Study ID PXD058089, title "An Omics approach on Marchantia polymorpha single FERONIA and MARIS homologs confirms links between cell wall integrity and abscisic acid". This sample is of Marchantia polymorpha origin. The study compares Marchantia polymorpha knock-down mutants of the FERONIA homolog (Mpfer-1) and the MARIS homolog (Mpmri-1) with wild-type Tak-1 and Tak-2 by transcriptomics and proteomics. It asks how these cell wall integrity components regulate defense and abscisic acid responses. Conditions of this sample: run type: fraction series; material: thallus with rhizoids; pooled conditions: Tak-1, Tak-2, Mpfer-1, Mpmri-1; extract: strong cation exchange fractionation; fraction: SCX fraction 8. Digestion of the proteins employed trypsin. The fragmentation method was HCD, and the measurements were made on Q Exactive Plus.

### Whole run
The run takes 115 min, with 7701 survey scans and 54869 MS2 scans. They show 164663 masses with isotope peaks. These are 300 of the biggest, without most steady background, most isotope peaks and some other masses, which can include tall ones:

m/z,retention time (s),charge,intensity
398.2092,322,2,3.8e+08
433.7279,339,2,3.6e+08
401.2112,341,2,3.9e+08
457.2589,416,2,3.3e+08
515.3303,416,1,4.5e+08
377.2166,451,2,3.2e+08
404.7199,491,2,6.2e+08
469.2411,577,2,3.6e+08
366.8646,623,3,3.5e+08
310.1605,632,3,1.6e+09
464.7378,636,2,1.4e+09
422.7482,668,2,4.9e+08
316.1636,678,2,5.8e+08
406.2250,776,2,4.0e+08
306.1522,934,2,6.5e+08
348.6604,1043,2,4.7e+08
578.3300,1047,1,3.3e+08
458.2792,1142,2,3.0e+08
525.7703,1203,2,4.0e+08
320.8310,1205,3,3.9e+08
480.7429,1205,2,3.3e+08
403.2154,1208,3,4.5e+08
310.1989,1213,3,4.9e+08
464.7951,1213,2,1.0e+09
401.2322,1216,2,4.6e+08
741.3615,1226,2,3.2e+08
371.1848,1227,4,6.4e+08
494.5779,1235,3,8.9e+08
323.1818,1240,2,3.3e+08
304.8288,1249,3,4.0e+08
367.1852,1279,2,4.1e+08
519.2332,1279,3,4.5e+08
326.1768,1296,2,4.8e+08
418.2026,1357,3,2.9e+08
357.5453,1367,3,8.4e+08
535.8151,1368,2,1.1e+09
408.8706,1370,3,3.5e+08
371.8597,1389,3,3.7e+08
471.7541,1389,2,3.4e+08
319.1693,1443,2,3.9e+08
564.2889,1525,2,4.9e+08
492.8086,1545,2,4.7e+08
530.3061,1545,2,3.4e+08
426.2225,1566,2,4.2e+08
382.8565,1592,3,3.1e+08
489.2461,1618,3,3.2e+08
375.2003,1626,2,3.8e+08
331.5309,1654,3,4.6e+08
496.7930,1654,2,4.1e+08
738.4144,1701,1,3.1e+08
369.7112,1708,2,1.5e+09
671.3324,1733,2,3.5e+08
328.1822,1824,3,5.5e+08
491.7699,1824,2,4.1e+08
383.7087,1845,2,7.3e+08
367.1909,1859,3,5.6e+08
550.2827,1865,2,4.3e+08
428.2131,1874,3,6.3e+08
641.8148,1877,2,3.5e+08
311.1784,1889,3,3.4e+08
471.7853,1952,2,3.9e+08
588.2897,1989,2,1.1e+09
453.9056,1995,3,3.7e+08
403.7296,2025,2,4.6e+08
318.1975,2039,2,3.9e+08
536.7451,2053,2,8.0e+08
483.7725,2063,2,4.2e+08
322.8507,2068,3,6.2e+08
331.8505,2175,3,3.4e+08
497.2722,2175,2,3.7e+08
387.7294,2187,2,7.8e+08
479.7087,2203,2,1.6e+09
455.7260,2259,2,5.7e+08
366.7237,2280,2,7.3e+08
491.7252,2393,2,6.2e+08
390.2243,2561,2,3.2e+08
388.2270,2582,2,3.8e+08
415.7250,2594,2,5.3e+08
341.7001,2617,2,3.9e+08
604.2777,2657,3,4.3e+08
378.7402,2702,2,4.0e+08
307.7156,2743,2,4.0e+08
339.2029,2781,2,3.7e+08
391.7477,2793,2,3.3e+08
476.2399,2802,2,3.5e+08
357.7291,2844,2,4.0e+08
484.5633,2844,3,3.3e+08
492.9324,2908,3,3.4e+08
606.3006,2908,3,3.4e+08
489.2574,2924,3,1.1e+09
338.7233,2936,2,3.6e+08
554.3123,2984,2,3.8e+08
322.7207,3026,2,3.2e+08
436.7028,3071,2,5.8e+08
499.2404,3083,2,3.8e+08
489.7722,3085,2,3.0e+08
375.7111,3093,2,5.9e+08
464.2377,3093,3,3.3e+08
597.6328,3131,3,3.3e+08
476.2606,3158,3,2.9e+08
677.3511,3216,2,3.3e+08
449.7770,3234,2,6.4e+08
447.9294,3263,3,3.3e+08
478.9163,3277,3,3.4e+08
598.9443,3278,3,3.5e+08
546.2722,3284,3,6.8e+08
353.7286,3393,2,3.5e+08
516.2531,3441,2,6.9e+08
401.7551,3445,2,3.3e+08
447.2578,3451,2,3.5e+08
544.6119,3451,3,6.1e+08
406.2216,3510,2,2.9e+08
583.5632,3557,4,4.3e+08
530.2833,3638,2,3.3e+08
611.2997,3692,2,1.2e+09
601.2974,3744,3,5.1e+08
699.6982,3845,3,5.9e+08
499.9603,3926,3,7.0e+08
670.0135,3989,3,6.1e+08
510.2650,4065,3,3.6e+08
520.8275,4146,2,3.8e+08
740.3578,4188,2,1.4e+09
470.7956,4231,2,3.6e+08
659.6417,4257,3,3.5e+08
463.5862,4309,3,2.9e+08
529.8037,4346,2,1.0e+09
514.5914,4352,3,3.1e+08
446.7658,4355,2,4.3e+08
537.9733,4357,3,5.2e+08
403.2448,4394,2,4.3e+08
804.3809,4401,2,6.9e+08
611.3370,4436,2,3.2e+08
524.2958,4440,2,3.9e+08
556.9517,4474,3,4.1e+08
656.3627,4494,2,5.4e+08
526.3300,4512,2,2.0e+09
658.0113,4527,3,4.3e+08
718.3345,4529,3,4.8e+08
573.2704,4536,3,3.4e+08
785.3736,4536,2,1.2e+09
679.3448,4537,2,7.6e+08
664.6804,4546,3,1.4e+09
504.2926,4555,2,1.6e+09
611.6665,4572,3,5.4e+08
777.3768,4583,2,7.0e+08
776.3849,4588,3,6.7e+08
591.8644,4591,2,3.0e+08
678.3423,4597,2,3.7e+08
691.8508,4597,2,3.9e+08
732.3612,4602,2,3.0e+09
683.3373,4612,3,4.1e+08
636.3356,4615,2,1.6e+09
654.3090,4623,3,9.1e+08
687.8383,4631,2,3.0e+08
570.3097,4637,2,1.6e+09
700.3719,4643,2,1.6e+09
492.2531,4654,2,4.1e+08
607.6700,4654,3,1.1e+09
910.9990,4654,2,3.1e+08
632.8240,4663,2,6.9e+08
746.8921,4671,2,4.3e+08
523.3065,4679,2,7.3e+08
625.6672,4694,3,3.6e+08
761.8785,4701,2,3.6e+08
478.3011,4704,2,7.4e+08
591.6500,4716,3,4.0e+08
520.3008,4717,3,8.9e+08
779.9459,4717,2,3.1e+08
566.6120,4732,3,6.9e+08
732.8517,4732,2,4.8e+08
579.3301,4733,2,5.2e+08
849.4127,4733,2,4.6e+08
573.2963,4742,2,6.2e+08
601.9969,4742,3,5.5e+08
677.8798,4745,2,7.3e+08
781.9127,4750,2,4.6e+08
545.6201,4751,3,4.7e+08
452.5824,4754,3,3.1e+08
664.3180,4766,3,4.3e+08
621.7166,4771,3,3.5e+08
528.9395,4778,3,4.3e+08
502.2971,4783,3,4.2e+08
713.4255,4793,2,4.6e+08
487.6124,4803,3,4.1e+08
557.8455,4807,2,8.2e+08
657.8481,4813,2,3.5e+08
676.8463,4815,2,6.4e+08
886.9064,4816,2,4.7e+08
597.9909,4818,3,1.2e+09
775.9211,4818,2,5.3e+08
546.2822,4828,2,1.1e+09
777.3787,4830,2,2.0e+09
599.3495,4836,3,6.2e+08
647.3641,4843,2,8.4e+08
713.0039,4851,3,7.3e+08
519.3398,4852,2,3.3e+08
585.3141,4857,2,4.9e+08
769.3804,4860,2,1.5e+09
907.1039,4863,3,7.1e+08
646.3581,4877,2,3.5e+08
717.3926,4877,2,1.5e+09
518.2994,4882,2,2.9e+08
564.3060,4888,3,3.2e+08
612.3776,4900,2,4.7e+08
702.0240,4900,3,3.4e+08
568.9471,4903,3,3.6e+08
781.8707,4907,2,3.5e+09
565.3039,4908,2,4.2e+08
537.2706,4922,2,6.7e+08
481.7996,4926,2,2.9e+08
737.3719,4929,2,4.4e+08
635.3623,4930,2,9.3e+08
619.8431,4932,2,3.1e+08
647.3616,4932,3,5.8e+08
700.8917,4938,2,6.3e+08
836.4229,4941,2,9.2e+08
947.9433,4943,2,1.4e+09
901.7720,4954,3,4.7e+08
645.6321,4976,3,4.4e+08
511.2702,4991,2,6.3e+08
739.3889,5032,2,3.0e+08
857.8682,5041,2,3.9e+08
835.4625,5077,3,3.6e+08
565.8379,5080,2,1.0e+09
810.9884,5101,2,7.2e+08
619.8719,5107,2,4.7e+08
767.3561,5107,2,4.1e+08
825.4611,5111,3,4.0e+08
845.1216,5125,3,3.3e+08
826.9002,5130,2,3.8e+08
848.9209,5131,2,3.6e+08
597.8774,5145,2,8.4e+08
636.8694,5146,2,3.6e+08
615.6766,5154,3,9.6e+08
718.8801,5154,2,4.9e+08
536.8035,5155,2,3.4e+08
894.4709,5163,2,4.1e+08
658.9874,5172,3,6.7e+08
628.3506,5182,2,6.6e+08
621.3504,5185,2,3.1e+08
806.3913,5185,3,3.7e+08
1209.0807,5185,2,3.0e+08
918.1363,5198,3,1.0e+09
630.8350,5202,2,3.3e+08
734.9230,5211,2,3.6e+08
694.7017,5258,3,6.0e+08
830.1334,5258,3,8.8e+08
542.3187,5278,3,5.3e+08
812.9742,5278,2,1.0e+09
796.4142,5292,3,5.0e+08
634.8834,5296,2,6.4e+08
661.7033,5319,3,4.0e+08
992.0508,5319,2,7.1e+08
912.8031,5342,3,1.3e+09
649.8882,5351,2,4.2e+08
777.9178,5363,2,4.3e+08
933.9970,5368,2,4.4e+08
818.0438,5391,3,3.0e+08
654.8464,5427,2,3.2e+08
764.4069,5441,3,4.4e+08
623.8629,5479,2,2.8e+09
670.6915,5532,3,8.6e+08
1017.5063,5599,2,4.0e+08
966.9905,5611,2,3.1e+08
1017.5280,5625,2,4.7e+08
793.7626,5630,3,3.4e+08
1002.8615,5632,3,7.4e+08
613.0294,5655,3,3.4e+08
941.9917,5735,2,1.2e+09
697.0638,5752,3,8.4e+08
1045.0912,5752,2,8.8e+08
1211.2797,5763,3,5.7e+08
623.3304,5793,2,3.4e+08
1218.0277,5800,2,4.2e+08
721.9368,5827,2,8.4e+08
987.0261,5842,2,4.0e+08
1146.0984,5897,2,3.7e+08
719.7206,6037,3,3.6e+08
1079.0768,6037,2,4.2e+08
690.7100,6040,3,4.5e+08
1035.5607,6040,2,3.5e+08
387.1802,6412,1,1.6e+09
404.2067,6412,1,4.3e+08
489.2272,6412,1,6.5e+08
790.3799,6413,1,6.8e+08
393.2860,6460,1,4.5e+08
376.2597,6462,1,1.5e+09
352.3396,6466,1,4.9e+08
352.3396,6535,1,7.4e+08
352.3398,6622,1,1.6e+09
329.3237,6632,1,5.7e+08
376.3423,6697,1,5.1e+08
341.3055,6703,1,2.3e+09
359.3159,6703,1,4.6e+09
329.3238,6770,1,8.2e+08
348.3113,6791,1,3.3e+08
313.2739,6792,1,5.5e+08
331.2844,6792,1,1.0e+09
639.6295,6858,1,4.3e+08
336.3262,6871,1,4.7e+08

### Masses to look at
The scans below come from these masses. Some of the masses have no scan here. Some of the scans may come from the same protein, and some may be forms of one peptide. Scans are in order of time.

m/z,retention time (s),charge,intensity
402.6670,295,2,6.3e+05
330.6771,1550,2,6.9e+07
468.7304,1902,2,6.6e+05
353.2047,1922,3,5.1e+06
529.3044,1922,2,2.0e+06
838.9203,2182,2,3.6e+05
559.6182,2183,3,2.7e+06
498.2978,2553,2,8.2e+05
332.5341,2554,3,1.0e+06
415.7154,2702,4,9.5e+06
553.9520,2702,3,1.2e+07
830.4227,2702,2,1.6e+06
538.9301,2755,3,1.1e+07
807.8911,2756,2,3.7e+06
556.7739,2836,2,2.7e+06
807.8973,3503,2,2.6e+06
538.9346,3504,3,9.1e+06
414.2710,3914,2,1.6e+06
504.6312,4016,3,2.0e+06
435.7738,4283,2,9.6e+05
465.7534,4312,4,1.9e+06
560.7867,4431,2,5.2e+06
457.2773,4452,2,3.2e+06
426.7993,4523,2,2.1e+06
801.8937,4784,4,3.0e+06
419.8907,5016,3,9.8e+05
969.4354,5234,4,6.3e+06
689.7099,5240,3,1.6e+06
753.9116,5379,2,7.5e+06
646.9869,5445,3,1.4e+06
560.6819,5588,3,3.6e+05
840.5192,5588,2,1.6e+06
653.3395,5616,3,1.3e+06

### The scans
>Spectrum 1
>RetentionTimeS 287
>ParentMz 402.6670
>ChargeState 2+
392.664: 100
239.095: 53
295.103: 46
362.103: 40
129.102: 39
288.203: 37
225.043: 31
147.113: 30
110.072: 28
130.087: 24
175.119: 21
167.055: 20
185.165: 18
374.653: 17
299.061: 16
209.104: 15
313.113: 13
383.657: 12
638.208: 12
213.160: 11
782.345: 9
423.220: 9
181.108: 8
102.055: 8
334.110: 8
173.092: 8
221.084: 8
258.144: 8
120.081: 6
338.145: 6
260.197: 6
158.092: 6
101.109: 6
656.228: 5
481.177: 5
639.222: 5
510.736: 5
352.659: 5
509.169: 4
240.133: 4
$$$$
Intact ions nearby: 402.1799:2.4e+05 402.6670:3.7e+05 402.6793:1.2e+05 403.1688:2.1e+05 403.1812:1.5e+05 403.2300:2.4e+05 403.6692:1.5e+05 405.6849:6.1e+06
Possible sequences: unidentified

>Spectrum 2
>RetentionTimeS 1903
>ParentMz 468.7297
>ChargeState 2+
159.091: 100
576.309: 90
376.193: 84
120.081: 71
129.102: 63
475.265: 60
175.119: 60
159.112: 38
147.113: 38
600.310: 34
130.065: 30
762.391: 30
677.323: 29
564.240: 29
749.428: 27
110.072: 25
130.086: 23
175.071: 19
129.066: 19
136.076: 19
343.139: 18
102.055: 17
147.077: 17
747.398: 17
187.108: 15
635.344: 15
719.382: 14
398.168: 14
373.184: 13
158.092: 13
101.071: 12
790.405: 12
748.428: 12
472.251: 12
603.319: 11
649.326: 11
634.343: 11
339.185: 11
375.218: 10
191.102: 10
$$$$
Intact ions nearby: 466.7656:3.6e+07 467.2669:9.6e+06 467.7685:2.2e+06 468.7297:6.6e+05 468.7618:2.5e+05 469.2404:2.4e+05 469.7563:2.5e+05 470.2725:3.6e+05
Possible sequences:
* SSWTVGGSR - 0.90
Source protein: Uncharacterized protein (AXG93_2396s1010, A0A176VD77)
Explained peaks:
175.119	y1+ +R
376.193	y4+ +GGS
475.265	y5+ +V
576.309	y6+ +T
762.391	y7+ +W
175.071	b2+ +SS
158.092	y1-NH3+
373.184	y7-NH3++
343.139	b3-H2O+
147.077	a2+
159.091	W immonium

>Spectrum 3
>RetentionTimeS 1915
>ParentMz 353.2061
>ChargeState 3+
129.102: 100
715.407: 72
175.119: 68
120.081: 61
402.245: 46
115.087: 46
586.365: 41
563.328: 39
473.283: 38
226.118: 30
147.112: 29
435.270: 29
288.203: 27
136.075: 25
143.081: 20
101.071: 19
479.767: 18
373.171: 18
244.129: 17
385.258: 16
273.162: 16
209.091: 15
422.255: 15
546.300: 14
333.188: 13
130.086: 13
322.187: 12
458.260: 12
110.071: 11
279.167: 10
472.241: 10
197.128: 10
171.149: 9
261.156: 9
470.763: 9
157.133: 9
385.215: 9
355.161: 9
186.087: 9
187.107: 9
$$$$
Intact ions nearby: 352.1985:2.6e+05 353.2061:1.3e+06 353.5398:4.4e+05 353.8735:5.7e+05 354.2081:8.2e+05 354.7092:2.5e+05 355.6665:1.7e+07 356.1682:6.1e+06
Possible sequences:
* VDKELANIR - 0.99
Source protein: Clathrin adaptor alpha/beta/gamma-adaptin appendage Ig-like subdomain domain-containing protein (AXG93_4102s1020, A0A176VW45)
Explained peaks:
175.119	y1+ +R
288.203	y2+ +I
402.245	y3+ +N
473.283	y4+ +A
586.365	y5+ +L
715.407	y6+ +E
422.255	y7++ +K
479.767	y8++ +D
472.241	b4+
385.215	y3-NH3+
470.763	y8-H2O++
187.107	a2+
355.161	internal-DKE-H2O
373.171	internal-DKE

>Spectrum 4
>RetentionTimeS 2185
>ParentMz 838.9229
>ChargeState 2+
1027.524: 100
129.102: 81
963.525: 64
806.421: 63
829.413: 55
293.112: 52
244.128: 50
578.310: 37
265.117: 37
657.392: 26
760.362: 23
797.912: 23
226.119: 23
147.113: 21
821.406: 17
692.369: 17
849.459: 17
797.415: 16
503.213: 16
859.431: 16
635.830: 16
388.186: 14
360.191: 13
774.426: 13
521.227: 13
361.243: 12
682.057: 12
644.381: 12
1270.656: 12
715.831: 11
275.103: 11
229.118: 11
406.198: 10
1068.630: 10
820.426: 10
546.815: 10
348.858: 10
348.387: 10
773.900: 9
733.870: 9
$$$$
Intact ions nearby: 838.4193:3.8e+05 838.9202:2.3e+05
Possible sequences:
* EYLDKPAVHETM[Oxidation]VK as its M+1 isotope - 0.95
* EYLDKPAVH[Oxidation]ETMVK as its M+1 isotope - 0.05
Source protein: Clathrin adaptor alpha/beta/gamma-adaptin appendage Ig-like subdomain domain-containing protein (AXG93_4102s1020, A0A176VW45)
Explained peaks for the first candidate:
147.113	y1+ +K
760.362	y6+
859.431	y7+ +V
1027.524	y9+ +PA
578.310	y10++ +K
1270.656	y11+ +D
635.830	y11++
692.369	y12++ +L
773.900	y13++ +Y
293.112	b2+ +EY
406.198	b3+ +L
521.227	b4+ +D
715.831	b12++
129.102	y1-H2O+
963.525	y9-CH4SO+
275.103	b2-H2O+
388.186	b3-H2O+
503.213	b4-H2O+
265.117	a2+
806.421	parent-CH4SO++
829.413	parent-H2O++
229.118	internal-LD
244.128	internal-DK

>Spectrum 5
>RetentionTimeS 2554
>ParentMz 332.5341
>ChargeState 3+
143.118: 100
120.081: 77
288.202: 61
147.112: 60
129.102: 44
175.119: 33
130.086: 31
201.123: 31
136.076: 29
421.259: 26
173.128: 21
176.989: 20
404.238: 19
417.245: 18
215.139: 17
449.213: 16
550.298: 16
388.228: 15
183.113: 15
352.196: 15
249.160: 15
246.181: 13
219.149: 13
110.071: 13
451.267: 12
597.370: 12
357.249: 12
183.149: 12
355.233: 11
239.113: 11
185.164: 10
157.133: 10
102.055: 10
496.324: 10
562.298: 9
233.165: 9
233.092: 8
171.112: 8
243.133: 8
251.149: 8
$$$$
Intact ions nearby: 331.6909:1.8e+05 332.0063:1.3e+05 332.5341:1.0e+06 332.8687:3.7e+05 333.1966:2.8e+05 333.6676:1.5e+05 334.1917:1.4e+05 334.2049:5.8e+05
Possible sequences:
* GIEVTHIVK - 0.90
Source protein: Uncharacterized protein (AXG93_2396s1010, A0A176VD77)
Explained peaks:
147.112	y1+ +K
246.181	y2+ +V
496.324	y4+ +HI
597.370	y5+ +T
171.112	b2+ +GI
129.102	y1-H2O+
130.086	y1-NH3+
404.238	y7-H2O++
143.118	a2+
352.196	internal-THI
451.267	internal-VTHI
102.055	E immonium
110.071	H immonium

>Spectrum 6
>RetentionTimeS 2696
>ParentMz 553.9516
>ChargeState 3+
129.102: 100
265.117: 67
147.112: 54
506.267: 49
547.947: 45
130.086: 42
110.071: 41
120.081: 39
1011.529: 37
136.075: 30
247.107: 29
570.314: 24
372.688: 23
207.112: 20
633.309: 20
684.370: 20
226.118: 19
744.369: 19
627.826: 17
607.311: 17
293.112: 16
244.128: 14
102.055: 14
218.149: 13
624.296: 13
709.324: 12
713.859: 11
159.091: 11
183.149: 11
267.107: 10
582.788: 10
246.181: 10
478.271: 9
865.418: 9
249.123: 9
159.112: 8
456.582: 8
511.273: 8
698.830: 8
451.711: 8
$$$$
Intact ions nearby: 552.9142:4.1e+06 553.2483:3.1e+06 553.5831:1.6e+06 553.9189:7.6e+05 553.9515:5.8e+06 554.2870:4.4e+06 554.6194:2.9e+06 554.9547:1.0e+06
Possible sequences:
* EYLDKPAVHETMVK - 0.99
Source protein: Clathrin adaptor alpha/beta/gamma-adaptin appendage Ig-like subdomain domain-containing protein (AXG93_4102s1020, A0A176VW45)
Explained peaks:
147.112	y1+ +K
246.181	y2+ +V
478.271	y4+ +TM
607.311	y5+ +E
744.369	y6+ +H
372.688	y6++
1011.529	y9+ +PAV
506.267	y9++
570.314	y10++ +K
627.826	y11++ +D
684.370	y12++ +L
456.582	y12+++
293.112	b2+ +EY
129.102	y1-H2O+
130.086	y1-NH3+
582.788	b10-H2O++
633.309	b11-H2O++
698.830	b12-H2O++
102.055	a1+
265.117	a2+
547.947	parent-H2O+++
244.128	internal-DK
267.107	internal-HE
110.071	H immonium
136.075	Y immonium

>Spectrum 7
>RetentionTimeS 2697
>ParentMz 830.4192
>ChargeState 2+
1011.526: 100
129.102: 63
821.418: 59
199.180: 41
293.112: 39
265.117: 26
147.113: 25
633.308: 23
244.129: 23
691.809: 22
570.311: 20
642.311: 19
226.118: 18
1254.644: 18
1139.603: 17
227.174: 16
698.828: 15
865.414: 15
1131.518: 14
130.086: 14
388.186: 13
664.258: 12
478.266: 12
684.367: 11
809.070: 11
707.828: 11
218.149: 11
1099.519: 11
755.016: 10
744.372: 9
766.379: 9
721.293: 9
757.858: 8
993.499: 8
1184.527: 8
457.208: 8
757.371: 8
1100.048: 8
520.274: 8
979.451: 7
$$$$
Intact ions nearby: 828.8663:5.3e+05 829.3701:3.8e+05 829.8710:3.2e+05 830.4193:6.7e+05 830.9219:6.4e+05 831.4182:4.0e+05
The same neutral mass as scan 6, at another charge and at about the same time. Recurring here: scan 6's b2+, y1+, y4+, y6+, y9+, y10++ and y12++.
Possible sequences:
* EYLDKPAVHETMVK - 0.90
Source protein: Clathrin adaptor alpha/beta/gamma-adaptin appendage Ig-like subdomain domain-containing protein (AXG93_4102s1020, A0A176VW45)
Explained peaks:
147.113	y1+ +K
478.266	y4+ +TMV
744.372	y6+ +HE
1011.526	y9+ +PAV
1139.603	y10+ +K
570.311	y10++
1254.644	y11+ +D
684.367	y12++ +L
293.112	b2+ +EY
642.311	b11++
707.828	b12++ +M
757.371	b13++ +V
129.102	y1-H2O+
130.086	y1-NH3+
993.499	y9-H2O+
388.186	b3-H2O+
633.308	b11-H2O++
698.828	b12-H2O++
265.117	a2+
821.418	parent-H2O++
244.129	internal-DK
520.274	internal-YLDK

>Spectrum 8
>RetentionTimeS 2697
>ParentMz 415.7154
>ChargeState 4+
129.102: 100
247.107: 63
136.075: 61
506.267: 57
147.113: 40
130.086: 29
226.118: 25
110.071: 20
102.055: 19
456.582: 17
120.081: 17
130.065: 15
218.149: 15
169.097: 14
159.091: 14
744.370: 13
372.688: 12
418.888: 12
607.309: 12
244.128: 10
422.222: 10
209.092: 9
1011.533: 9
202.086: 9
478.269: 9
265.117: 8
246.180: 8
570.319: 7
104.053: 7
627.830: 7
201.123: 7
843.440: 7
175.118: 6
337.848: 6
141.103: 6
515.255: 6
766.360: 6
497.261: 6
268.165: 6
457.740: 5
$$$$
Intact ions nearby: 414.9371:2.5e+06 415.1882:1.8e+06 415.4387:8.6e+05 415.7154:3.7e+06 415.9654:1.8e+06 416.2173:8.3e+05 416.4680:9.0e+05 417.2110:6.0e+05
The same neutral mass as scan 6, at another charge and at about the same time. The peaks in common include that scan's y5+, y6+, y6++, y9+, y9++, y10++, y11++ and y12+++.
Possible sequences:
* EYLDKPAVHETMVK - 0.99
Source protein: Clathrin adaptor alpha/beta/gamma-adaptin appendage Ig-like subdomain domain-containing protein (AXG93_4102s1020, A0A176VW45)
Explained peaks:
147.113	y1+ +K
246.180	y2+ +V
478.269	y4+ +TM
607.309	y5+ +E
744.370	y6+ +H
372.688	y6++
843.440	y7+ +V
422.222	y7++
457.740	y8++ +A
1011.533	y9+ +P
506.267	y9++
337.848	y9+++
570.319	y10++ +K
627.830	y11++ +D
418.888	y11+++
456.582	y12+++ +L
129.102	y1-H2O+
130.086	y1-NH3+
497.261	y9-H2O++
102.055	a1+
265.117	a2+
141.103	internal-PA-CO
169.097	internal-PA
244.128	internal-DK
268.165	internal-PAV
104.053	M immonium
110.071	H immonium
136.075	Y immonium

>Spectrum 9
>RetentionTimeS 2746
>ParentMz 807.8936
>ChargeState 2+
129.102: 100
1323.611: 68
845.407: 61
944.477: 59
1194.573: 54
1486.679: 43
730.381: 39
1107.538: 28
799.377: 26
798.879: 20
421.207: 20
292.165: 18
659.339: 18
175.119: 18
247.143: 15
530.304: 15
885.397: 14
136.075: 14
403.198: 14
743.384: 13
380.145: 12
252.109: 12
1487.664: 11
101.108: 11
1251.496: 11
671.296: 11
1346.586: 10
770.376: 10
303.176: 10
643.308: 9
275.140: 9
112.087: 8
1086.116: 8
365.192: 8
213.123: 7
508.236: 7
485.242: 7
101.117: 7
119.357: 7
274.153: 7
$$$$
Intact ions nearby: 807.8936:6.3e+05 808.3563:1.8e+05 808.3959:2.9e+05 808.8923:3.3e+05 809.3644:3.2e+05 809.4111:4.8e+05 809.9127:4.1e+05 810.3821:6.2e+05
Possible sequences:
* KYESYVDAEVQQR - 0.99
Source protein: Clathrin adaptor alpha/beta/gamma-adaptin appendage Ig-like subdomain domain-containing protein (AXG93_4102s1020, A0A176VW45)
Explained peaks:
175.119	y1+ +R
303.176	y2+ +Q
530.304	y4+ +VQ
659.339	y5+ +E
730.381	y6+ +A
845.407	y7+ +D
944.477	y8+ +V
1107.538	y9+ +Y
1194.573	y10+ +S
1323.611	y11+ +E
1486.679	y12+ +Y
292.165	b2+ +KY
421.207	b3+ +E
508.236	b4+ +S
671.296	b5+ +Y
770.376	b6+ +V
885.397	b7+ +D
274.153	b2-H2O+
275.140	b2-NH3+
403.198	b3-H2O+
101.108	a1+
643.308	a5+
798.879	parent-H2O++
799.377	parent-NH3++
380.145	internal-YES
112.087	R-NH3 immonium
136.075	Y immonium

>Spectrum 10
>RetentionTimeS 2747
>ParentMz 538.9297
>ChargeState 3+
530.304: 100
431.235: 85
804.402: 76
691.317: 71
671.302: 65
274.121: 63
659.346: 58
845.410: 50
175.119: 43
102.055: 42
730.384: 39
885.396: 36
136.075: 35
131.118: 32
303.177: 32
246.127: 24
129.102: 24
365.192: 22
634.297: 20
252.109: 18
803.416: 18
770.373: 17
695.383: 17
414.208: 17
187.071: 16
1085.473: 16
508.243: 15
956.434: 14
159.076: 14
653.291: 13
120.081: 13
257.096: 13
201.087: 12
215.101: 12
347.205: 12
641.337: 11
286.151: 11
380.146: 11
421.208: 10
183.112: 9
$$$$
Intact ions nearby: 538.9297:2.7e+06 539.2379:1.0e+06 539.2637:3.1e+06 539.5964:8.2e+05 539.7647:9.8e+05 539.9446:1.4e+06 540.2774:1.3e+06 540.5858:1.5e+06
Same neutral mass as scan 9, in a different charge state and at about the same time. Shared peaks include that scan's b6+, b7+, y1+, y2+, y4+, y5+, y6+ and y7+.
Possible sequences:
* KYESYVDAEVQQR - 0.99
Source protein: Clathrin adaptor alpha/beta/gamma-adaptin appendage Ig-like subdomain domain-containing protein (AXG93_4102s1020, A0A176VW45)
Explained peaks:
175.119	y1+ +R
303.177	y2+ +Q
431.235	y3+ +Q
530.304	y4+ +V
659.346	y5+ +E
730.384	y6+ +A
845.410	y7+ +D
421.208	b3+ +KYE
508.243	b4+ +S
671.302	b5+ +Y
770.373	b6+ +V
885.396	b7+ +D
956.434	b8+ +A
1085.473	b9+ +E
286.151	y2-NH3+
414.208	y3-NH3+
641.337	y5-H2O+
653.291	b5-H2O+
159.076	internal-DA-CO
187.071	internal-DA
201.087	internal-AE
215.101	internal-VD
380.146	internal-YES
102.055	E immonium
136.075	Y immonium

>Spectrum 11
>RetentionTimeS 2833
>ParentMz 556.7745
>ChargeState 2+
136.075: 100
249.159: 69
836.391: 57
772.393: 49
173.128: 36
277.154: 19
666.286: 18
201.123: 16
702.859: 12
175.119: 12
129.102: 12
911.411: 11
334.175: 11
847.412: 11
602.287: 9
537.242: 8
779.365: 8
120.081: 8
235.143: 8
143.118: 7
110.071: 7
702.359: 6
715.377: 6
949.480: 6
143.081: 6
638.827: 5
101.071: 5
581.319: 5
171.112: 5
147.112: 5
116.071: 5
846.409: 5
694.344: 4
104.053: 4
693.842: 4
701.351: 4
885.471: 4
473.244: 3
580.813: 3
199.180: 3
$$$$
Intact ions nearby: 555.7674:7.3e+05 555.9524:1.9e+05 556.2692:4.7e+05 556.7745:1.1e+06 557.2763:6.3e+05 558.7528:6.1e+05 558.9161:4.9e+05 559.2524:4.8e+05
Possible sequences:
* YLGLENM[Oxidation]TR - 0.99
Source protein: Clathrin adaptor alpha/beta/gamma-adaptin appendage Ig-like subdomain domain-containing protein (AXG93_4102s1020, A0A176VW45)
Explained peaks:
175.119	y1+ +R
537.242	y4+ +NM[Oxidation]T
666.286	y5+ +E
779.365	y6+ +L
836.391	y7+ +G
949.480	y8+ +L
277.154	b2+ +YL
334.175	b3+ +G
473.244	y4-CH4SO+
602.287	y5-CH4SO+
715.377	y6-CH4SO+
772.393	y7-CH4SO+
885.471	y8-CH4SO+
249.159	a2+
143.118	internal-LG-CO
171.112	internal-LG
104.053	M immonium
136.075	Y immonium

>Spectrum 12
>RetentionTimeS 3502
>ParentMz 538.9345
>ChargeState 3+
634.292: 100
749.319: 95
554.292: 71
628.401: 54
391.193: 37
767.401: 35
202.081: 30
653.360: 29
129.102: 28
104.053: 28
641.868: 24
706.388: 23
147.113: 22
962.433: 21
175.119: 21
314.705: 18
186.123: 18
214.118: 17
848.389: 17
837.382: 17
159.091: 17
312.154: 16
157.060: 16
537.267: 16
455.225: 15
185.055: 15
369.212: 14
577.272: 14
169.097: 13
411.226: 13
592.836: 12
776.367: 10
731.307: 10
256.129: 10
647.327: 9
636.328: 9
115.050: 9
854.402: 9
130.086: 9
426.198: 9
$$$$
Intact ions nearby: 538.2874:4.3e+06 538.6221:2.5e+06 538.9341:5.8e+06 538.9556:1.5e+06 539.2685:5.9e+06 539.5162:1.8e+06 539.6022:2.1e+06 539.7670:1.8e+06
Possible sequences:
* KNPDVVNVDGWSER - 0.99
Source protein: Clathrin adaptor alpha/beta/gamma-adaptin appendage Ig-like subdomain domain-containing protein (AXG93_4102s1020, A0A176VW45)
Explained peaks:
175.119	y1+ +R
391.193	y3+ +SE
577.272	y4+ +W
634.292	y5+ +G
749.319	y6+ +D
848.389	y7+ +V
962.433	y8+ +N
455.225	b4+
554.292	b5+ +V
653.360	b6+ +V
767.401	b7+ +N
731.307	y6-H2O+
537.267	b5-NH3+
636.328	b6-NH3+
186.123	internal-VN-CO
214.118	internal-VN
312.154	internal-PDV
411.226	internal-PDVV
426.198	internal-NPDV
159.091	W immonium

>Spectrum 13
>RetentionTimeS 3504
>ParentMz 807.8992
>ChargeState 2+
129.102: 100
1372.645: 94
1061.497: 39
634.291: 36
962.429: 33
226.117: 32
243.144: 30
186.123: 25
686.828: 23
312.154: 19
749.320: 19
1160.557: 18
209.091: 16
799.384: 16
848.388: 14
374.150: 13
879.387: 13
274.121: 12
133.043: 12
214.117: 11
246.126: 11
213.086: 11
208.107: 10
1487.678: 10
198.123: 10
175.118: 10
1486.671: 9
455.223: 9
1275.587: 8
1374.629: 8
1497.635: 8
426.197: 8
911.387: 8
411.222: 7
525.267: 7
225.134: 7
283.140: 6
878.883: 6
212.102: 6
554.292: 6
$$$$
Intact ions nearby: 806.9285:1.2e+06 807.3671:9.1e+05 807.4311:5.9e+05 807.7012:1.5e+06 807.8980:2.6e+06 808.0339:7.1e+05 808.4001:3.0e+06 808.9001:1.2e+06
The same neutral mass as scan 12, in a different charge state and at about the same time. The peaks in common include that scan's b4+, b5+, y1+, y5+, y6+, y7+ and y8+.
Possible sequences:
* KNPDVVNVDGWSER - 0.99
Source protein: Clathrin adaptor alpha/beta/gamma-adaptin appendage Ig-like subdomain domain-containing protein (AXG93_4102s1020, A0A176VW45)
Explained peaks:
175.118	y1+ +R
634.291	y5+
749.320	y6+ +D
848.388	y7+ +V
962.429	y8+ +N
1061.497	y9+ +V
1160.557	y10+ +V
1275.587	y11+ +D
1372.645	y12+ +P
686.828	y12++
1486.671	y13+ +N
243.144	b2+ +KN
455.223	b4+ +PD
554.292	b5+ +V
225.134	b2-H2O+
226.117	b2-NH3+
799.384	parent-NH3++
186.123	internal-VN-CO
212.102	internal-NP
213.086	internal-PD
214.117	internal-VN
312.154	internal-PDV
411.222	internal-PDVV
426.197	internal-NPDV
525.267	internal-PDVVN
1487.678	y13+ isotope

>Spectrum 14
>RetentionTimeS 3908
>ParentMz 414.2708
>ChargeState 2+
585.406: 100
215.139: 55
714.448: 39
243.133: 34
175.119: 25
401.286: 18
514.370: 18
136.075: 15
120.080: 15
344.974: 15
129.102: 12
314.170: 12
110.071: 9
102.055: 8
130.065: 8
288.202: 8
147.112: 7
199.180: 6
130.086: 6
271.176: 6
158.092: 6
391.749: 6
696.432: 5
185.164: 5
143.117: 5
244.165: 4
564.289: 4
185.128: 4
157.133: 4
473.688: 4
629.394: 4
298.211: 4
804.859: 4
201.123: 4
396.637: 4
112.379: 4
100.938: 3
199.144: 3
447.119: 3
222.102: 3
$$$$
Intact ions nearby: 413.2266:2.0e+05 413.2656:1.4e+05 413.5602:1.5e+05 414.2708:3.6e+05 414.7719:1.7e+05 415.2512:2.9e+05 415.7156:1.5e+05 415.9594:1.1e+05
Possible sequences:
* LEALIIR - 0.50
* LEALLLR - 0.50
Source protein: Uncharacterized protein (AXG93_2396s1010, A0A176VD77)
Explained peaks for the first candidate:
175.119	y1+ +R
288.202	y2+ +I
401.286	y3+ +I
514.370	y4+ +L
585.406	y5+ +A
714.448	y6+ +E
243.133	b2+ +LE
314.170	b3+ +A
158.092	y1-NH3+
271.176	y2-NH3+
696.432	y6-H2O+
215.139	a2+
157.133	internal-AL-CO
185.128	internal-AL
298.211	internal-ALI
102.055	E immonium

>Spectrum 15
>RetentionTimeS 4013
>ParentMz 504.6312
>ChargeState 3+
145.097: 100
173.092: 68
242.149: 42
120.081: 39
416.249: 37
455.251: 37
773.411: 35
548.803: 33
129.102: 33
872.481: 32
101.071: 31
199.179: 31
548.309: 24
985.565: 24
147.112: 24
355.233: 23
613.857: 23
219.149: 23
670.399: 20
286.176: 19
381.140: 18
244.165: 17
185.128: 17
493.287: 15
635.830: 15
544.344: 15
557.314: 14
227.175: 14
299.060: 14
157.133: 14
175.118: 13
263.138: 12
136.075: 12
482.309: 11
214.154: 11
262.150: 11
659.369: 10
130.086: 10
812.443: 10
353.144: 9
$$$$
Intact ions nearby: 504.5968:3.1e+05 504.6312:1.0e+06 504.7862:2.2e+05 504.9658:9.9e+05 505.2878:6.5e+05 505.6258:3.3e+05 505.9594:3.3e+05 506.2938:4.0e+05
Possible sequences:
* TALLQLVNDKPATK - 0.99
Source protein: DEAD-box RNA helicase (AXG93_3310s1060, A0A176W0W1)
Explained peaks:
147.112	y1+ +K
416.249	y4+ +PAT
544.344	y5+ +K
659.369	y6+ +D
773.411	y7+ +N
872.481	y8+ +V
985.565	y9+ +L
493.287	y9++
557.314	y10++ +Q
613.857	y11++ +L
670.399	y12++ +L
173.092	b2+ +TA
286.176	b3+ +L
129.102	y1-H2O+
130.086	y1-NH3+
548.309	y10-H2O++
548.803	y10-NH3++
145.097	a2+
157.133	internal-AL-CO
185.128	internal-AL
199.179	internal-LL-CO
214.154	internal-LQ-CO
227.175	internal-LL
242.149	internal-LQ
355.233	internal-LLQ
101.071	Q immonium

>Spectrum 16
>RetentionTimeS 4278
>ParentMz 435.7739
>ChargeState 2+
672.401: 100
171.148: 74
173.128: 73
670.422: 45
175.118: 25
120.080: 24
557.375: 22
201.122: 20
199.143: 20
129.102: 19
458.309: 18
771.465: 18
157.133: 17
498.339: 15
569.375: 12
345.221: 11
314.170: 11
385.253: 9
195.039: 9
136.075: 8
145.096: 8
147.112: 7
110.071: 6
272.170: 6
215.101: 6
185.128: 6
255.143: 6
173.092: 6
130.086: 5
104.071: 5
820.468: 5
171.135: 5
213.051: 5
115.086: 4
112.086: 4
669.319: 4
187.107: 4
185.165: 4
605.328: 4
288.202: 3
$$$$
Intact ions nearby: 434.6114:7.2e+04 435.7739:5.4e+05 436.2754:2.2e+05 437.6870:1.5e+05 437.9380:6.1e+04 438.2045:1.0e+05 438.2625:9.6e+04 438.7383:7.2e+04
Possible sequences:
* VVDVLGLR - 0.99
Source protein: RBR-type E3 ubiquitin transferase (AXG93_2884s1020, A0A176WKN8)
Explained peaks:
175.118	y1+ +R
288.202	y2+ +L
345.221	y3+ +G
458.309	y4+ +L
557.375	y5+ +V
672.401	y6+ +D
771.465	y7+ +V
199.143	b2+ +VV
314.170	b3+ +D
171.148	a2+
187.107	internal-VD-CO
215.101	internal-VD
112.086	R-NH3 immonium
Probable second peptide in the scan: SITALLPR, 2+, precursor 435.77. Ions: b2+ 201.122, y2+ 272.170, y3+ 385.253, y4+ 498.339, y5+ 569.375, y6+ 670.422

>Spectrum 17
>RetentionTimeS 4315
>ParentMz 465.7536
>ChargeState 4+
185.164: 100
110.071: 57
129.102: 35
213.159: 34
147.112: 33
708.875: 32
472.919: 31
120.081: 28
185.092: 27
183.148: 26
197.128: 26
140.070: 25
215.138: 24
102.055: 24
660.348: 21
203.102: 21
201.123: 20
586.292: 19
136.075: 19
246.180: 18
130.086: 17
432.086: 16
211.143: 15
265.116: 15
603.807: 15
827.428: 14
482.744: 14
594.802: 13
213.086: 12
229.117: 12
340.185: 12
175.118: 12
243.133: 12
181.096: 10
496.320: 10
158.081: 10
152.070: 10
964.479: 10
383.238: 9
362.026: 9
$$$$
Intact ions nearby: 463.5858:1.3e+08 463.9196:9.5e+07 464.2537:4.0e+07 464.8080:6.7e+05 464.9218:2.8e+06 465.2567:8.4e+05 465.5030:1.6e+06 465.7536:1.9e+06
Possible sequences:
* LVETPLELHTDDIHVK as its M+1 isotope - 0.99
Source protein: RBR-type E3 ubiquitin transferase (AXG93_2884s1020, A0A176WKN8)
Explained peaks:
147.112	y1+ +K
246.180	y2+ +V
383.238	y3+ +H
496.320	y4+ +I
827.428	y7+ +TDD
964.479	y8+ +H
482.744	y8++
603.807	y10++ +EL
660.348	y11++ +L
708.875	y12++ +P
472.919	y12+++
213.159	b2+ +LV
129.102	y1-H2O+
130.086	y1-NH3+
594.802	y10-H2O++
185.164	a2+
183.148	internal-PL-CO
201.123	internal-VE-CO
211.143	internal-PL
215.138	internal-LE-CO
229.117	internal-VE
243.133	internal-LE
340.185	internal-PLE
102.055	E immonium
110.071	H immonium

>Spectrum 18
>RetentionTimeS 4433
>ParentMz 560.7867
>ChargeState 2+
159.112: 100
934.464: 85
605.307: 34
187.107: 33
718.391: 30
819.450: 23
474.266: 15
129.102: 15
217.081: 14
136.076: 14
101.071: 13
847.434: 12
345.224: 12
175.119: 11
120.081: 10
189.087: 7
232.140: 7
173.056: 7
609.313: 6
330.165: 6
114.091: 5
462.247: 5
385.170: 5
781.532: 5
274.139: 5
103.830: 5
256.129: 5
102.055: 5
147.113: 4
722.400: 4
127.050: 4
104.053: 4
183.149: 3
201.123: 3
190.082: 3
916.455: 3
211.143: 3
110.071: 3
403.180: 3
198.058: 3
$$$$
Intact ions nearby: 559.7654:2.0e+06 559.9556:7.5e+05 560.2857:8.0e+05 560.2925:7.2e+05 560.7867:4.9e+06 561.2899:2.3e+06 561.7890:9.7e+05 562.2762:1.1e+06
Possible sequences:
* SVSELMELGR - 0.99
Source protein: Urease (MARPO_0026s0042, A0A2R6XAR1)
Explained peaks:
175.119	y1+ +R
232.140	y2+ +G
345.224	y3+ +L
474.266	y4+ +E
605.307	y5+ +M
718.391	y6+ +L
847.434	y7+ +E
934.464	y8+ +S
187.107	b2+ +SV
274.139	b3+ +S
403.180	b4+ +E
916.455	y8-H2O+
256.129	b3-H2O+
385.170	b4-H2O+
159.112	a2+
189.087	internal-SE-CO
217.081	internal-SE
330.165	internal-SEL
102.055	E immonium
104.053	M immonium

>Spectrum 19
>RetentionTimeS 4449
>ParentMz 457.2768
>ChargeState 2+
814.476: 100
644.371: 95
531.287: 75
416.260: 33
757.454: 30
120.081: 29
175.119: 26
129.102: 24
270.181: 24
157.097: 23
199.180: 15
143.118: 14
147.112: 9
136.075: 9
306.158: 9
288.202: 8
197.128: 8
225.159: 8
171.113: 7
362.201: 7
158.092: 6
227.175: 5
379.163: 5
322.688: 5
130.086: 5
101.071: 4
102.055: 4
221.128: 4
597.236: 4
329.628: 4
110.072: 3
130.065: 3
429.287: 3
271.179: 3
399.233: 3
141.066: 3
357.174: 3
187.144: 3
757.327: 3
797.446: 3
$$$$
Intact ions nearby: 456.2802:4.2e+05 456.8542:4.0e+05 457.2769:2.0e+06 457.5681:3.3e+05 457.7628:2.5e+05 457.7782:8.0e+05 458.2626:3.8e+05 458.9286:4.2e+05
Possible sequences:
* VGLLDQLR - 0.99
Source protein: DEAD-box RNA helicase (AXG93_3310s1060, A0A176W0W1)
Explained peaks:
175.119	y1+ +R
288.202	y2+ +L
416.260	y3+ +Q
531.287	y4+ +D
644.371	y5+ +L
322.688	y5++
757.454	y6+ +L
814.476	y7+ +G
157.097	b2+ +VG
270.181	b3+ +L
158.092	y1-NH3+
271.179	y2-NH3+
399.233	y3-NH3+
797.446	y7-NH3+
129.102	a2+
143.118	internal-GL-CO
171.113	internal-GL
199.180	internal-LL-CO
227.175	internal-LL
357.174	internal-LDQ
101.071	Q immonium

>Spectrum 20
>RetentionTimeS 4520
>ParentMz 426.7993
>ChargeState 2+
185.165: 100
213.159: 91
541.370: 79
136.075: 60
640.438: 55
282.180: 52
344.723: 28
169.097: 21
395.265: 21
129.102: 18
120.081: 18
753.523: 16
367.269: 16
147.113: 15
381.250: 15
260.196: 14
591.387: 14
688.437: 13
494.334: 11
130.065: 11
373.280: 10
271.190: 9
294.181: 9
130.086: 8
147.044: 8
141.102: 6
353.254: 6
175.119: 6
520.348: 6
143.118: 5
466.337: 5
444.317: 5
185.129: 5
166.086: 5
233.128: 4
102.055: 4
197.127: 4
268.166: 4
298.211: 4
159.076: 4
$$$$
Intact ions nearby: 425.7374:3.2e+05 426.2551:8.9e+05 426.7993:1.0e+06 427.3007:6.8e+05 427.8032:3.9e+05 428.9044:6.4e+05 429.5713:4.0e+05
Possible sequences:
* VLVPALIK - 0.99
Source protein: Uncharacterized protein (AXG93_2396s1010, A0A176VD77)
Explained peaks:
147.113	y1+ +K
260.196	y2+ +I
373.280	y3+ +L
444.317	y4+ +A
541.370	y5+ +P
271.190	y5++
640.438	y6+ +V
753.523	y7+ +L
213.159	b2+ +VL
129.102	y1-H2O+
130.086	y1-NH3+
185.165	a2+
141.102	internal-PA-CO
169.097	internal-PA
185.129	internal-AL
197.127	internal-VP
268.166	internal-VPA
282.180	internal-PAL
298.211	internal-ALI
381.250	internal-LVPA
395.265	internal-PALI

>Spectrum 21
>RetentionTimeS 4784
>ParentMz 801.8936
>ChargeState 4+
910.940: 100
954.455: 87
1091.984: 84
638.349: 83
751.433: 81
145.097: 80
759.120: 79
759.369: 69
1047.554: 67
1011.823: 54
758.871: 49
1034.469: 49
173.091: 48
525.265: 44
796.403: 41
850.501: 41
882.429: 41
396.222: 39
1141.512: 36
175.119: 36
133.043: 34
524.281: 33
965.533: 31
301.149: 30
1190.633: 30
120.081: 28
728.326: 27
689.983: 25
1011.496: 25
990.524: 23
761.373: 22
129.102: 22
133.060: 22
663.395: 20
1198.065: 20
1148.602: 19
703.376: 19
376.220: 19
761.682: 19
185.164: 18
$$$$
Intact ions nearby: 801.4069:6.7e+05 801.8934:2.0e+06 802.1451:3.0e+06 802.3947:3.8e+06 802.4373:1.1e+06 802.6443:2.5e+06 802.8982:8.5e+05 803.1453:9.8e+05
Possible sequences:
* TAPGLQEILVDC[Carbamidomethyl]SGGDADEKTPESAFVNKR - 0.90
Source protein: DEAD-box RNA helicase (AXG93_3310s1060, A0A176W0W1)
Explained peaks:
175.119	y1+ +R
663.395	y5+
1047.554	y9+
524.281	y9++
1148.602	y10+ +T
703.376	y12++ +EK
796.403	y14++ +AD
882.429	y16++ +GD
910.940	y17++ +G
954.455	y18++ +S
1034.469	y19++ +C[Carbamidomethyl]
689.983	y19+++
1091.984	y20++ +D
728.326	y20+++
1141.512	y21++ +V
1198.065	y22++ +L
1011.496	y28+++
758.871	y28++++
173.091	b2+ +TA
145.097	a2+
396.222	internal-PGLQ
525.265	internal-PGLQE
638.349	internal-PGLQEI
120.081	F immonium
133.043	C(cam) immonium
759.120	y28++++ isotope
759.369	y28++++ 2nd isotope
1011.823	y28+++ isotope

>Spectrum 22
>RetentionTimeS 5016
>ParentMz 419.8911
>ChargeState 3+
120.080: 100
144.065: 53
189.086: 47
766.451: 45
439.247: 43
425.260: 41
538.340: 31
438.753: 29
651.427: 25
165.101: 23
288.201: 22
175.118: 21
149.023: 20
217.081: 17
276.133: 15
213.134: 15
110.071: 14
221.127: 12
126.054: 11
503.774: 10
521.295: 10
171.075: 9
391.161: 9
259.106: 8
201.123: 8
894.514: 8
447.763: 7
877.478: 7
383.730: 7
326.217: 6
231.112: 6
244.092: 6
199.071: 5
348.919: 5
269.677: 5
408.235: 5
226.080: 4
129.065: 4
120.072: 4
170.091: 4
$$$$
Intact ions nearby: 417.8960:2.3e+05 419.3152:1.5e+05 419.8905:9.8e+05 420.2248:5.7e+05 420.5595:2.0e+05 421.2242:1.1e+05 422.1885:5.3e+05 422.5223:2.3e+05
Possible sequences:
* DTFQDLLHIR - 0.99
Source protein: Uncharacterized protein (AXG93_2396s1010, A0A176VD77)
Explained peaks:
175.118	y1+ +R
288.201	y2+ +I
425.260	y3+ +H
213.134	y3++
538.340	y4+ +L
269.677	y4++
651.427	y5+ +L
326.217	y5++
766.451	y6+ +D
383.730	y6++
894.514	y7+ +Q
447.763	y7++
521.295	y8++ +F
217.081	b2+ +DT
408.235	y3-NH3+
877.478	y7-NH3+
438.753	y7-H2O++
439.247	y7-NH3++
199.071	b2-H2O+
189.086	a2+
244.092	internal-QD
276.133	internal-FQ
391.161	internal-FQD
110.071	H immonium
120.080	F immonium

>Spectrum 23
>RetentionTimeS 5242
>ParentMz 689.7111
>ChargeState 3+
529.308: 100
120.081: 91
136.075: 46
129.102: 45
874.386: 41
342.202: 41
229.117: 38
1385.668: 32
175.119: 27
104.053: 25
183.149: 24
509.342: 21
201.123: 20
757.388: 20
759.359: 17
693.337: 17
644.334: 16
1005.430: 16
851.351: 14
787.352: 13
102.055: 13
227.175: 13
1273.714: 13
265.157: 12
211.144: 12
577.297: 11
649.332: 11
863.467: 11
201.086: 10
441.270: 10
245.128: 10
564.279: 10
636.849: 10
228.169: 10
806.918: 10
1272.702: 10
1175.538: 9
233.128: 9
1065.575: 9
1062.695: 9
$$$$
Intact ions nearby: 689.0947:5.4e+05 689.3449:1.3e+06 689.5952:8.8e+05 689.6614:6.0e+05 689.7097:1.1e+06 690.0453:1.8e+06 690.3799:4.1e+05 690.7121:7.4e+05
Possible sequences:
* IDILVKPLGLMDDDPASVR - 0.99
Source protein: Uncharacterized protein (AXG93_2396s1010, A0A176VD77)
Explained peaks:
175.119	y1+ +R
529.308	y5+
265.157	y5++
644.334	y6+ +D
759.359	y7+ +D
874.386	y8+ +D
1005.430	y9+ +M
1175.538	y11+ +GL
1385.668	y13+ +PL
693.337	y13++
757.388	y14++ +K
806.918	y15++ +V
863.467	y16++ +L
229.117	b2+ +ID
342.202	b3+ +I
1062.695	b10+
201.123	a2+
183.149	internal-PL-CO
211.144	internal-PL
227.175	internal-IL
228.169	internal-VK
441.270	internal-DILV
104.053	M immonium

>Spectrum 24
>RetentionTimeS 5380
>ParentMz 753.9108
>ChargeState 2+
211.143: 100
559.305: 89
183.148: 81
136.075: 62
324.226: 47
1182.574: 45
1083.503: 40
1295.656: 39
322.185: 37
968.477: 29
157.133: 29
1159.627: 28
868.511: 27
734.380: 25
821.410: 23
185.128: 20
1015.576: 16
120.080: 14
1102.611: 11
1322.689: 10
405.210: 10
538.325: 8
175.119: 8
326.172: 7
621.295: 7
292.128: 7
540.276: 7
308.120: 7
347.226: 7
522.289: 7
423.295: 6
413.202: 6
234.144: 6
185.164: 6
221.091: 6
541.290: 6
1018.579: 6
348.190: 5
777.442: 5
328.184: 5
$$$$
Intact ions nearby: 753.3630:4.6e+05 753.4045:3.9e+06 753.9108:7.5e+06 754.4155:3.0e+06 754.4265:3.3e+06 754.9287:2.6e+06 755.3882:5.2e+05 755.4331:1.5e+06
Possible sequences:
* ALYGSFLPVPDLSK - 0.98
Source protein: Urease (MARPO_0026s0042, A0A2R6XAR1)
Explained peaks:
234.144	y2+ +SK
347.226	y3+ +L
559.305	y5+ +PD
868.511	y8+ +LPV
1015.576	y9+ +F
1102.611	y10+ +S
1159.627	y11+ +G
1322.689	y12+ +Y
185.128	b2+ +AL
348.190	b3+ +Y
405.210	b4+ +G
541.290	y5-H2O+
621.295	b6-H2O+
734.380	b7-H2O+
157.133	a2+
221.091	internal-YG
292.128	internal-GSF
308.120	internal-YGS
326.172	internal-PDL
413.202	internal-PDLS
522.289	internal-PVPDL
120.080	F immonium
136.075	Y immonium
Probable second peptide in the scan: PIIVDFSPVTDFR, 2+, precursor 753.40. Ions: y1+ 175.119, b2+ 211.143, y2+ 322.185, b3+ 324.226, b4+ 423.295, y7+ 821.410, y8+ 968.477, y9+ 1083.503, y10+ 1182.574, y11+ 1295.656

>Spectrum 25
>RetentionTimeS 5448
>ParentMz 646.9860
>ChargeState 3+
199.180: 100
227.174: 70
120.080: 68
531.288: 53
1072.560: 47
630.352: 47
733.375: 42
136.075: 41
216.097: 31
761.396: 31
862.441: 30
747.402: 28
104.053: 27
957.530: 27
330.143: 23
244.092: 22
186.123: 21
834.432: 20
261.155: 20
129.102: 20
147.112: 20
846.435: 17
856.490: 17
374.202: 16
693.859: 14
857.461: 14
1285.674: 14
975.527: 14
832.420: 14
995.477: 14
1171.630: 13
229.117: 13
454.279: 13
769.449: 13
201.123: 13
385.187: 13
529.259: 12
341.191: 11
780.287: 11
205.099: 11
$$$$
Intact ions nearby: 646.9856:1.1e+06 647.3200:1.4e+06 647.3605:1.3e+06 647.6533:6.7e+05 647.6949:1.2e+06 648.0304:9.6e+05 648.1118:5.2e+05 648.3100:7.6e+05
Possible sequences:
* NETFQC[Carbamidomethyl]LALTMVGNVGGK - 0.99
Source protein: Clathrin adaptor alpha/beta/gamma-adaptin appendage Ig-like subdomain domain-containing protein (AXG93_4102s1020, A0A176VW45)
Explained peaks:
147.112	y1+ +K
261.155	y3+ +GG
531.288	y6+ +GNV
630.352	y7+ +V
761.396	y8+ +M
862.441	y9+ +T
975.527	y10+ +L
244.092	b2+ +NE
129.102	y1-H2O+
186.123	y2-H2O+
216.097	a2+
104.053	M immonium
120.080	F immonium
Probable second peptide in the scan: ILIDVTNVDTSTTILGHK, 3+, precursor 647.36. Ions: b2+ 227.174, y3+ 341.191, y4+ 454.279, y7+ 769.449, y8+ 856.490, y9+ 957.530, y10+ 1072.560, y11+ 1171.630, y12+ 1285.674

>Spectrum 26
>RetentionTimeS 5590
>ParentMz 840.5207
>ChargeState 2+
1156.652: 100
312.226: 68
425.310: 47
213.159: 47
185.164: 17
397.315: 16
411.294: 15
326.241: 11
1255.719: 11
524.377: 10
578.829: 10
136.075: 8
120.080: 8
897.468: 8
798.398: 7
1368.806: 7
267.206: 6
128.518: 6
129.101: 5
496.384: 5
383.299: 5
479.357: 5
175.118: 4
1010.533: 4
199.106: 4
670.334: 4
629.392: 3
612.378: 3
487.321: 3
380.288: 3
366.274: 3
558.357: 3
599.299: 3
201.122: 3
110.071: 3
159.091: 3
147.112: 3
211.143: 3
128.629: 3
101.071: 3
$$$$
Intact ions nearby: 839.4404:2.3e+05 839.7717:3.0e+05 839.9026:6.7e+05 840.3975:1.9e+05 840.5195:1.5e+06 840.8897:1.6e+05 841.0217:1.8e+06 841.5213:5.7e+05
Possible sequences:
* VLVLVPTSELAAQVLK - 0.99
Source protein: DEAD-box RNA helicase (AXG93_3310s1060, A0A176W0W1)
Explained peaks:
147.112	y1+ +K
487.321	y4+ +QVL
558.357	y5+ +A
629.392	y6+ +A
1156.652	y11+
578.829	y11++
1255.719	y12+ +V
1368.806	y13+ +L
213.159	b2+ +VL
312.226	b3+ +V
425.310	b4+ +L
524.377	b5+ +V
129.101	y1-H2O+
185.164	a2+
397.315	a4+
496.384	a5+
199.106	internal-PT
326.241	internal-LVL
599.299	internal-PTSELA
101.071	Q immonium

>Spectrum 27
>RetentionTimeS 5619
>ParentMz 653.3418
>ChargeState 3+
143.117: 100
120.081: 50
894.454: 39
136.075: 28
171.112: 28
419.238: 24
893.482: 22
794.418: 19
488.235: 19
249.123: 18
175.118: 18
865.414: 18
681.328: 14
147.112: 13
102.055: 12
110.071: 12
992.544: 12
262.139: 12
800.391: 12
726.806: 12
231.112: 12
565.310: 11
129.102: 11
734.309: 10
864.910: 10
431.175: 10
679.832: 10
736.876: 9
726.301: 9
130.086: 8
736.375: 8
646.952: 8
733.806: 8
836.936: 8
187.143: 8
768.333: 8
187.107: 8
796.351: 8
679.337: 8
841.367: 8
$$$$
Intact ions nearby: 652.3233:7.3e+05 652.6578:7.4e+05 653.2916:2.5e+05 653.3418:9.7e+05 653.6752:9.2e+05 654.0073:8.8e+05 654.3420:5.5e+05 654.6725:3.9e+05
Possible sequences:
* GIDSLDVEHVVLFDFPR - 0.99
Source protein: DEAD-box RNA helicase (AXG93_3310s1060, A0A176W0W1)
Explained peaks:
175.118	y1+ +R
419.238	y3+ +FP
681.328	y5+ +FD
794.418	y6+ +L
893.482	y7+ +V
992.544	y8+ +V
565.310	y9++ +H
736.876	y12++ +DVE
836.936	y14++ +SL
894.454	y15++ +D
171.112	b2+ +GI
143.117	a2+
431.175	internal-DSLD
102.055	E immonium
110.071	H immonium
120.081	F immonium

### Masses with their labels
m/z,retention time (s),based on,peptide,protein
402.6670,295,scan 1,no label,-
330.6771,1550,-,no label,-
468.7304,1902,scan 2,SSWTVGGSR,Uncharacterized protein (A0A176VD77)
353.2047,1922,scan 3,VDKELANIR,Clathrin adaptor alpha/beta/gamma-adaptin appendage Ig-like subdomain domain-containing protein (A0A176VW45)
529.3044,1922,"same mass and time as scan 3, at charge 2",VDKELANIR,Clathrin adaptor alpha/beta/gamma-adaptin appendage Ig-like subdomain domain-containing protein (A0A176VW45)
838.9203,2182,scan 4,EYLDKPAVHETM[Oxidation]VK as its M+1 isotope (site uncertain),Clathrin adaptor alpha/beta/gamma-adaptin appendage Ig-like subdomain domain-containing protein (A0A176VW45)
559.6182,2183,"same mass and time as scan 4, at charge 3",EYLDKPAVHETM[Oxidation]VK as its M+1 isotope (site uncertain),Clathrin adaptor alpha/beta/gamma-adaptin appendage Ig-like subdomain domain-containing protein (A0A176VW45)
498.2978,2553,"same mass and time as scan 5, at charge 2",GIEVTHIVK,Uncharacterized protein (A0A176VD77)
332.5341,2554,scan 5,GIEVTHIVK,Uncharacterized protein (A0A176VD77)
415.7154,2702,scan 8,EYLDKPAVHETMVK,Clathrin adaptor alpha/beta/gamma-adaptin appendage Ig-like subdomain domain-containing protein (A0A176VW45)
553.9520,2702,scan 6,EYLDKPAVHETMVK,Clathrin adaptor alpha/beta/gamma-adaptin appendage Ig-like subdomain domain-containing protein (A0A176VW45)
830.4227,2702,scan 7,EYLDKPAVHETMVK,Clathrin adaptor alpha/beta/gamma-adaptin appendage Ig-like subdomain domain-containing protein (A0A176VW45)
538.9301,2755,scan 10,KYESYVDAEVQQR,Clathrin adaptor alpha/beta/gamma-adaptin appendage Ig-like subdomain domain-containing protein (A0A176VW45)
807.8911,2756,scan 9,KYESYVDAEVQQR,Clathrin adaptor alpha/beta/gamma-adaptin appendage Ig-like subdomain domain-containing protein (A0A176VW45)
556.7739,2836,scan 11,YLGLENM[Oxidation]TR,Clathrin adaptor alpha/beta/gamma-adaptin appendage Ig-like subdomain domain-containing protein (A0A176VW45)
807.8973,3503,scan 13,KNPDVVNVDGWSER,Clathrin adaptor alpha/beta/gamma-adaptin appendage Ig-like subdomain domain-containing protein (A0A176VW45)
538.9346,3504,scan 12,KNPDVVNVDGWSER,Clathrin adaptor alpha/beta/gamma-adaptin appendage Ig-like subdomain domain-containing protein (A0A176VW45)
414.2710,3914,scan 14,LEALIIR (I or L uncertain),Uncharacterized protein (A0A176VD77)
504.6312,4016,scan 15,TALLQLVNDKPATK,DEAD-box RNA helicase (A0A176W0W1)
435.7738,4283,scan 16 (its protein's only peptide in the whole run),VVDVLGLR,RBR-type E3 ubiquitin transferase (A0A176WKN8) (rests on one peptide)
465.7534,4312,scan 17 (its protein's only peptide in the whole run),LVETPLELHTDDIHVK as its M+1 isotope,RBR-type E3 ubiquitin transferase (A0A176WKN8) (rests on one peptide)
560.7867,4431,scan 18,SVSELMELGR,Urease (A0A2R6XAR1)
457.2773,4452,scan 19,VGLLDQLR,DEAD-box RNA helicase (A0A176W0W1)
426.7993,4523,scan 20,VLVPALIK,Uncharacterized protein (A0A176VD77)
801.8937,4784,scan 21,TAPGLQEILVDC[Carbamidomethyl]SGGDADEKTPESAFVNKR,DEAD-box RNA helicase (A0A176W0W1)
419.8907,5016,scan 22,DTFQDLLHIR,Uncharacterized protein (A0A176VD77)
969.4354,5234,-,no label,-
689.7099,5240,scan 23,IDILVKPLGLMDDDPASVR,Uncharacterized protein (A0A176VD77)
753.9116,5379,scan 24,ALYGSFLPVPDLSK,Urease (A0A2R6XAR1)
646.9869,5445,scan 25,NETFQC[Carbamidomethyl]LALTMVGNVGGK,Clathrin adaptor alpha/beta/gamma-adaptin appendage Ig-like subdomain domain-containing protein (A0A176VW45)
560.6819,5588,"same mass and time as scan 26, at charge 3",VLVLVPTSELAAQVLK,DEAD-box RNA helicase (A0A176W0W1)
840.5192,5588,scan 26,VLVLVPTSELAAQVLK,DEAD-box RNA helicase (A0A176W0W1)
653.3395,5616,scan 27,GIDSLDVEHVVLFDFPR,DEAD-box RNA helicase (A0A176W0W1)

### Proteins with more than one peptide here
- Scans 2, 5, 14, 20, 22 and 23: 6 peptides of Uncharacterized protein (AXG93_2396s1010, A0A176VD77). These scans cover residues 420-426, 558-566, 574-582, 684-693, 886-893 and 981-999 of its 1408 residues.
- Scans 3, 4, 6, 7, 8, 9, 10, 11, 12, 13 and 25: 6 peptides of Clathrin adaptor alpha/beta/gamma-adaptin appendage Ig-like subdomain domain-containing protein (AXG93_4102s1020, A0A176VW45). These scans cover residues 29-37, 181-198, 235-248, 400-408, 557-570 and 641-653 of its 1099 residues.
- Scans 15, 19, 21, 26 and 27: 5 peptides of DEAD-box RNA helicase (AXG93_3310s1060, A0A176W0W1). These scans cover residues 517-524, 668-683, 808-851 and 920-936 of its 995 residues.
- Scans 16 and 17: 2 peptides of RBR-type E3 ubiquitin transferase (AXG93_2884s1020, A0A176WKN8). These scans cover residues 59-66 and 457-472 of its 777 residues.
- Scans 18 and 24: 2 peptides of Urease (MARPO_0026s0042, A0A2R6XAR1). These scans cover residues 53-62 and 110-123 of its 843 residues.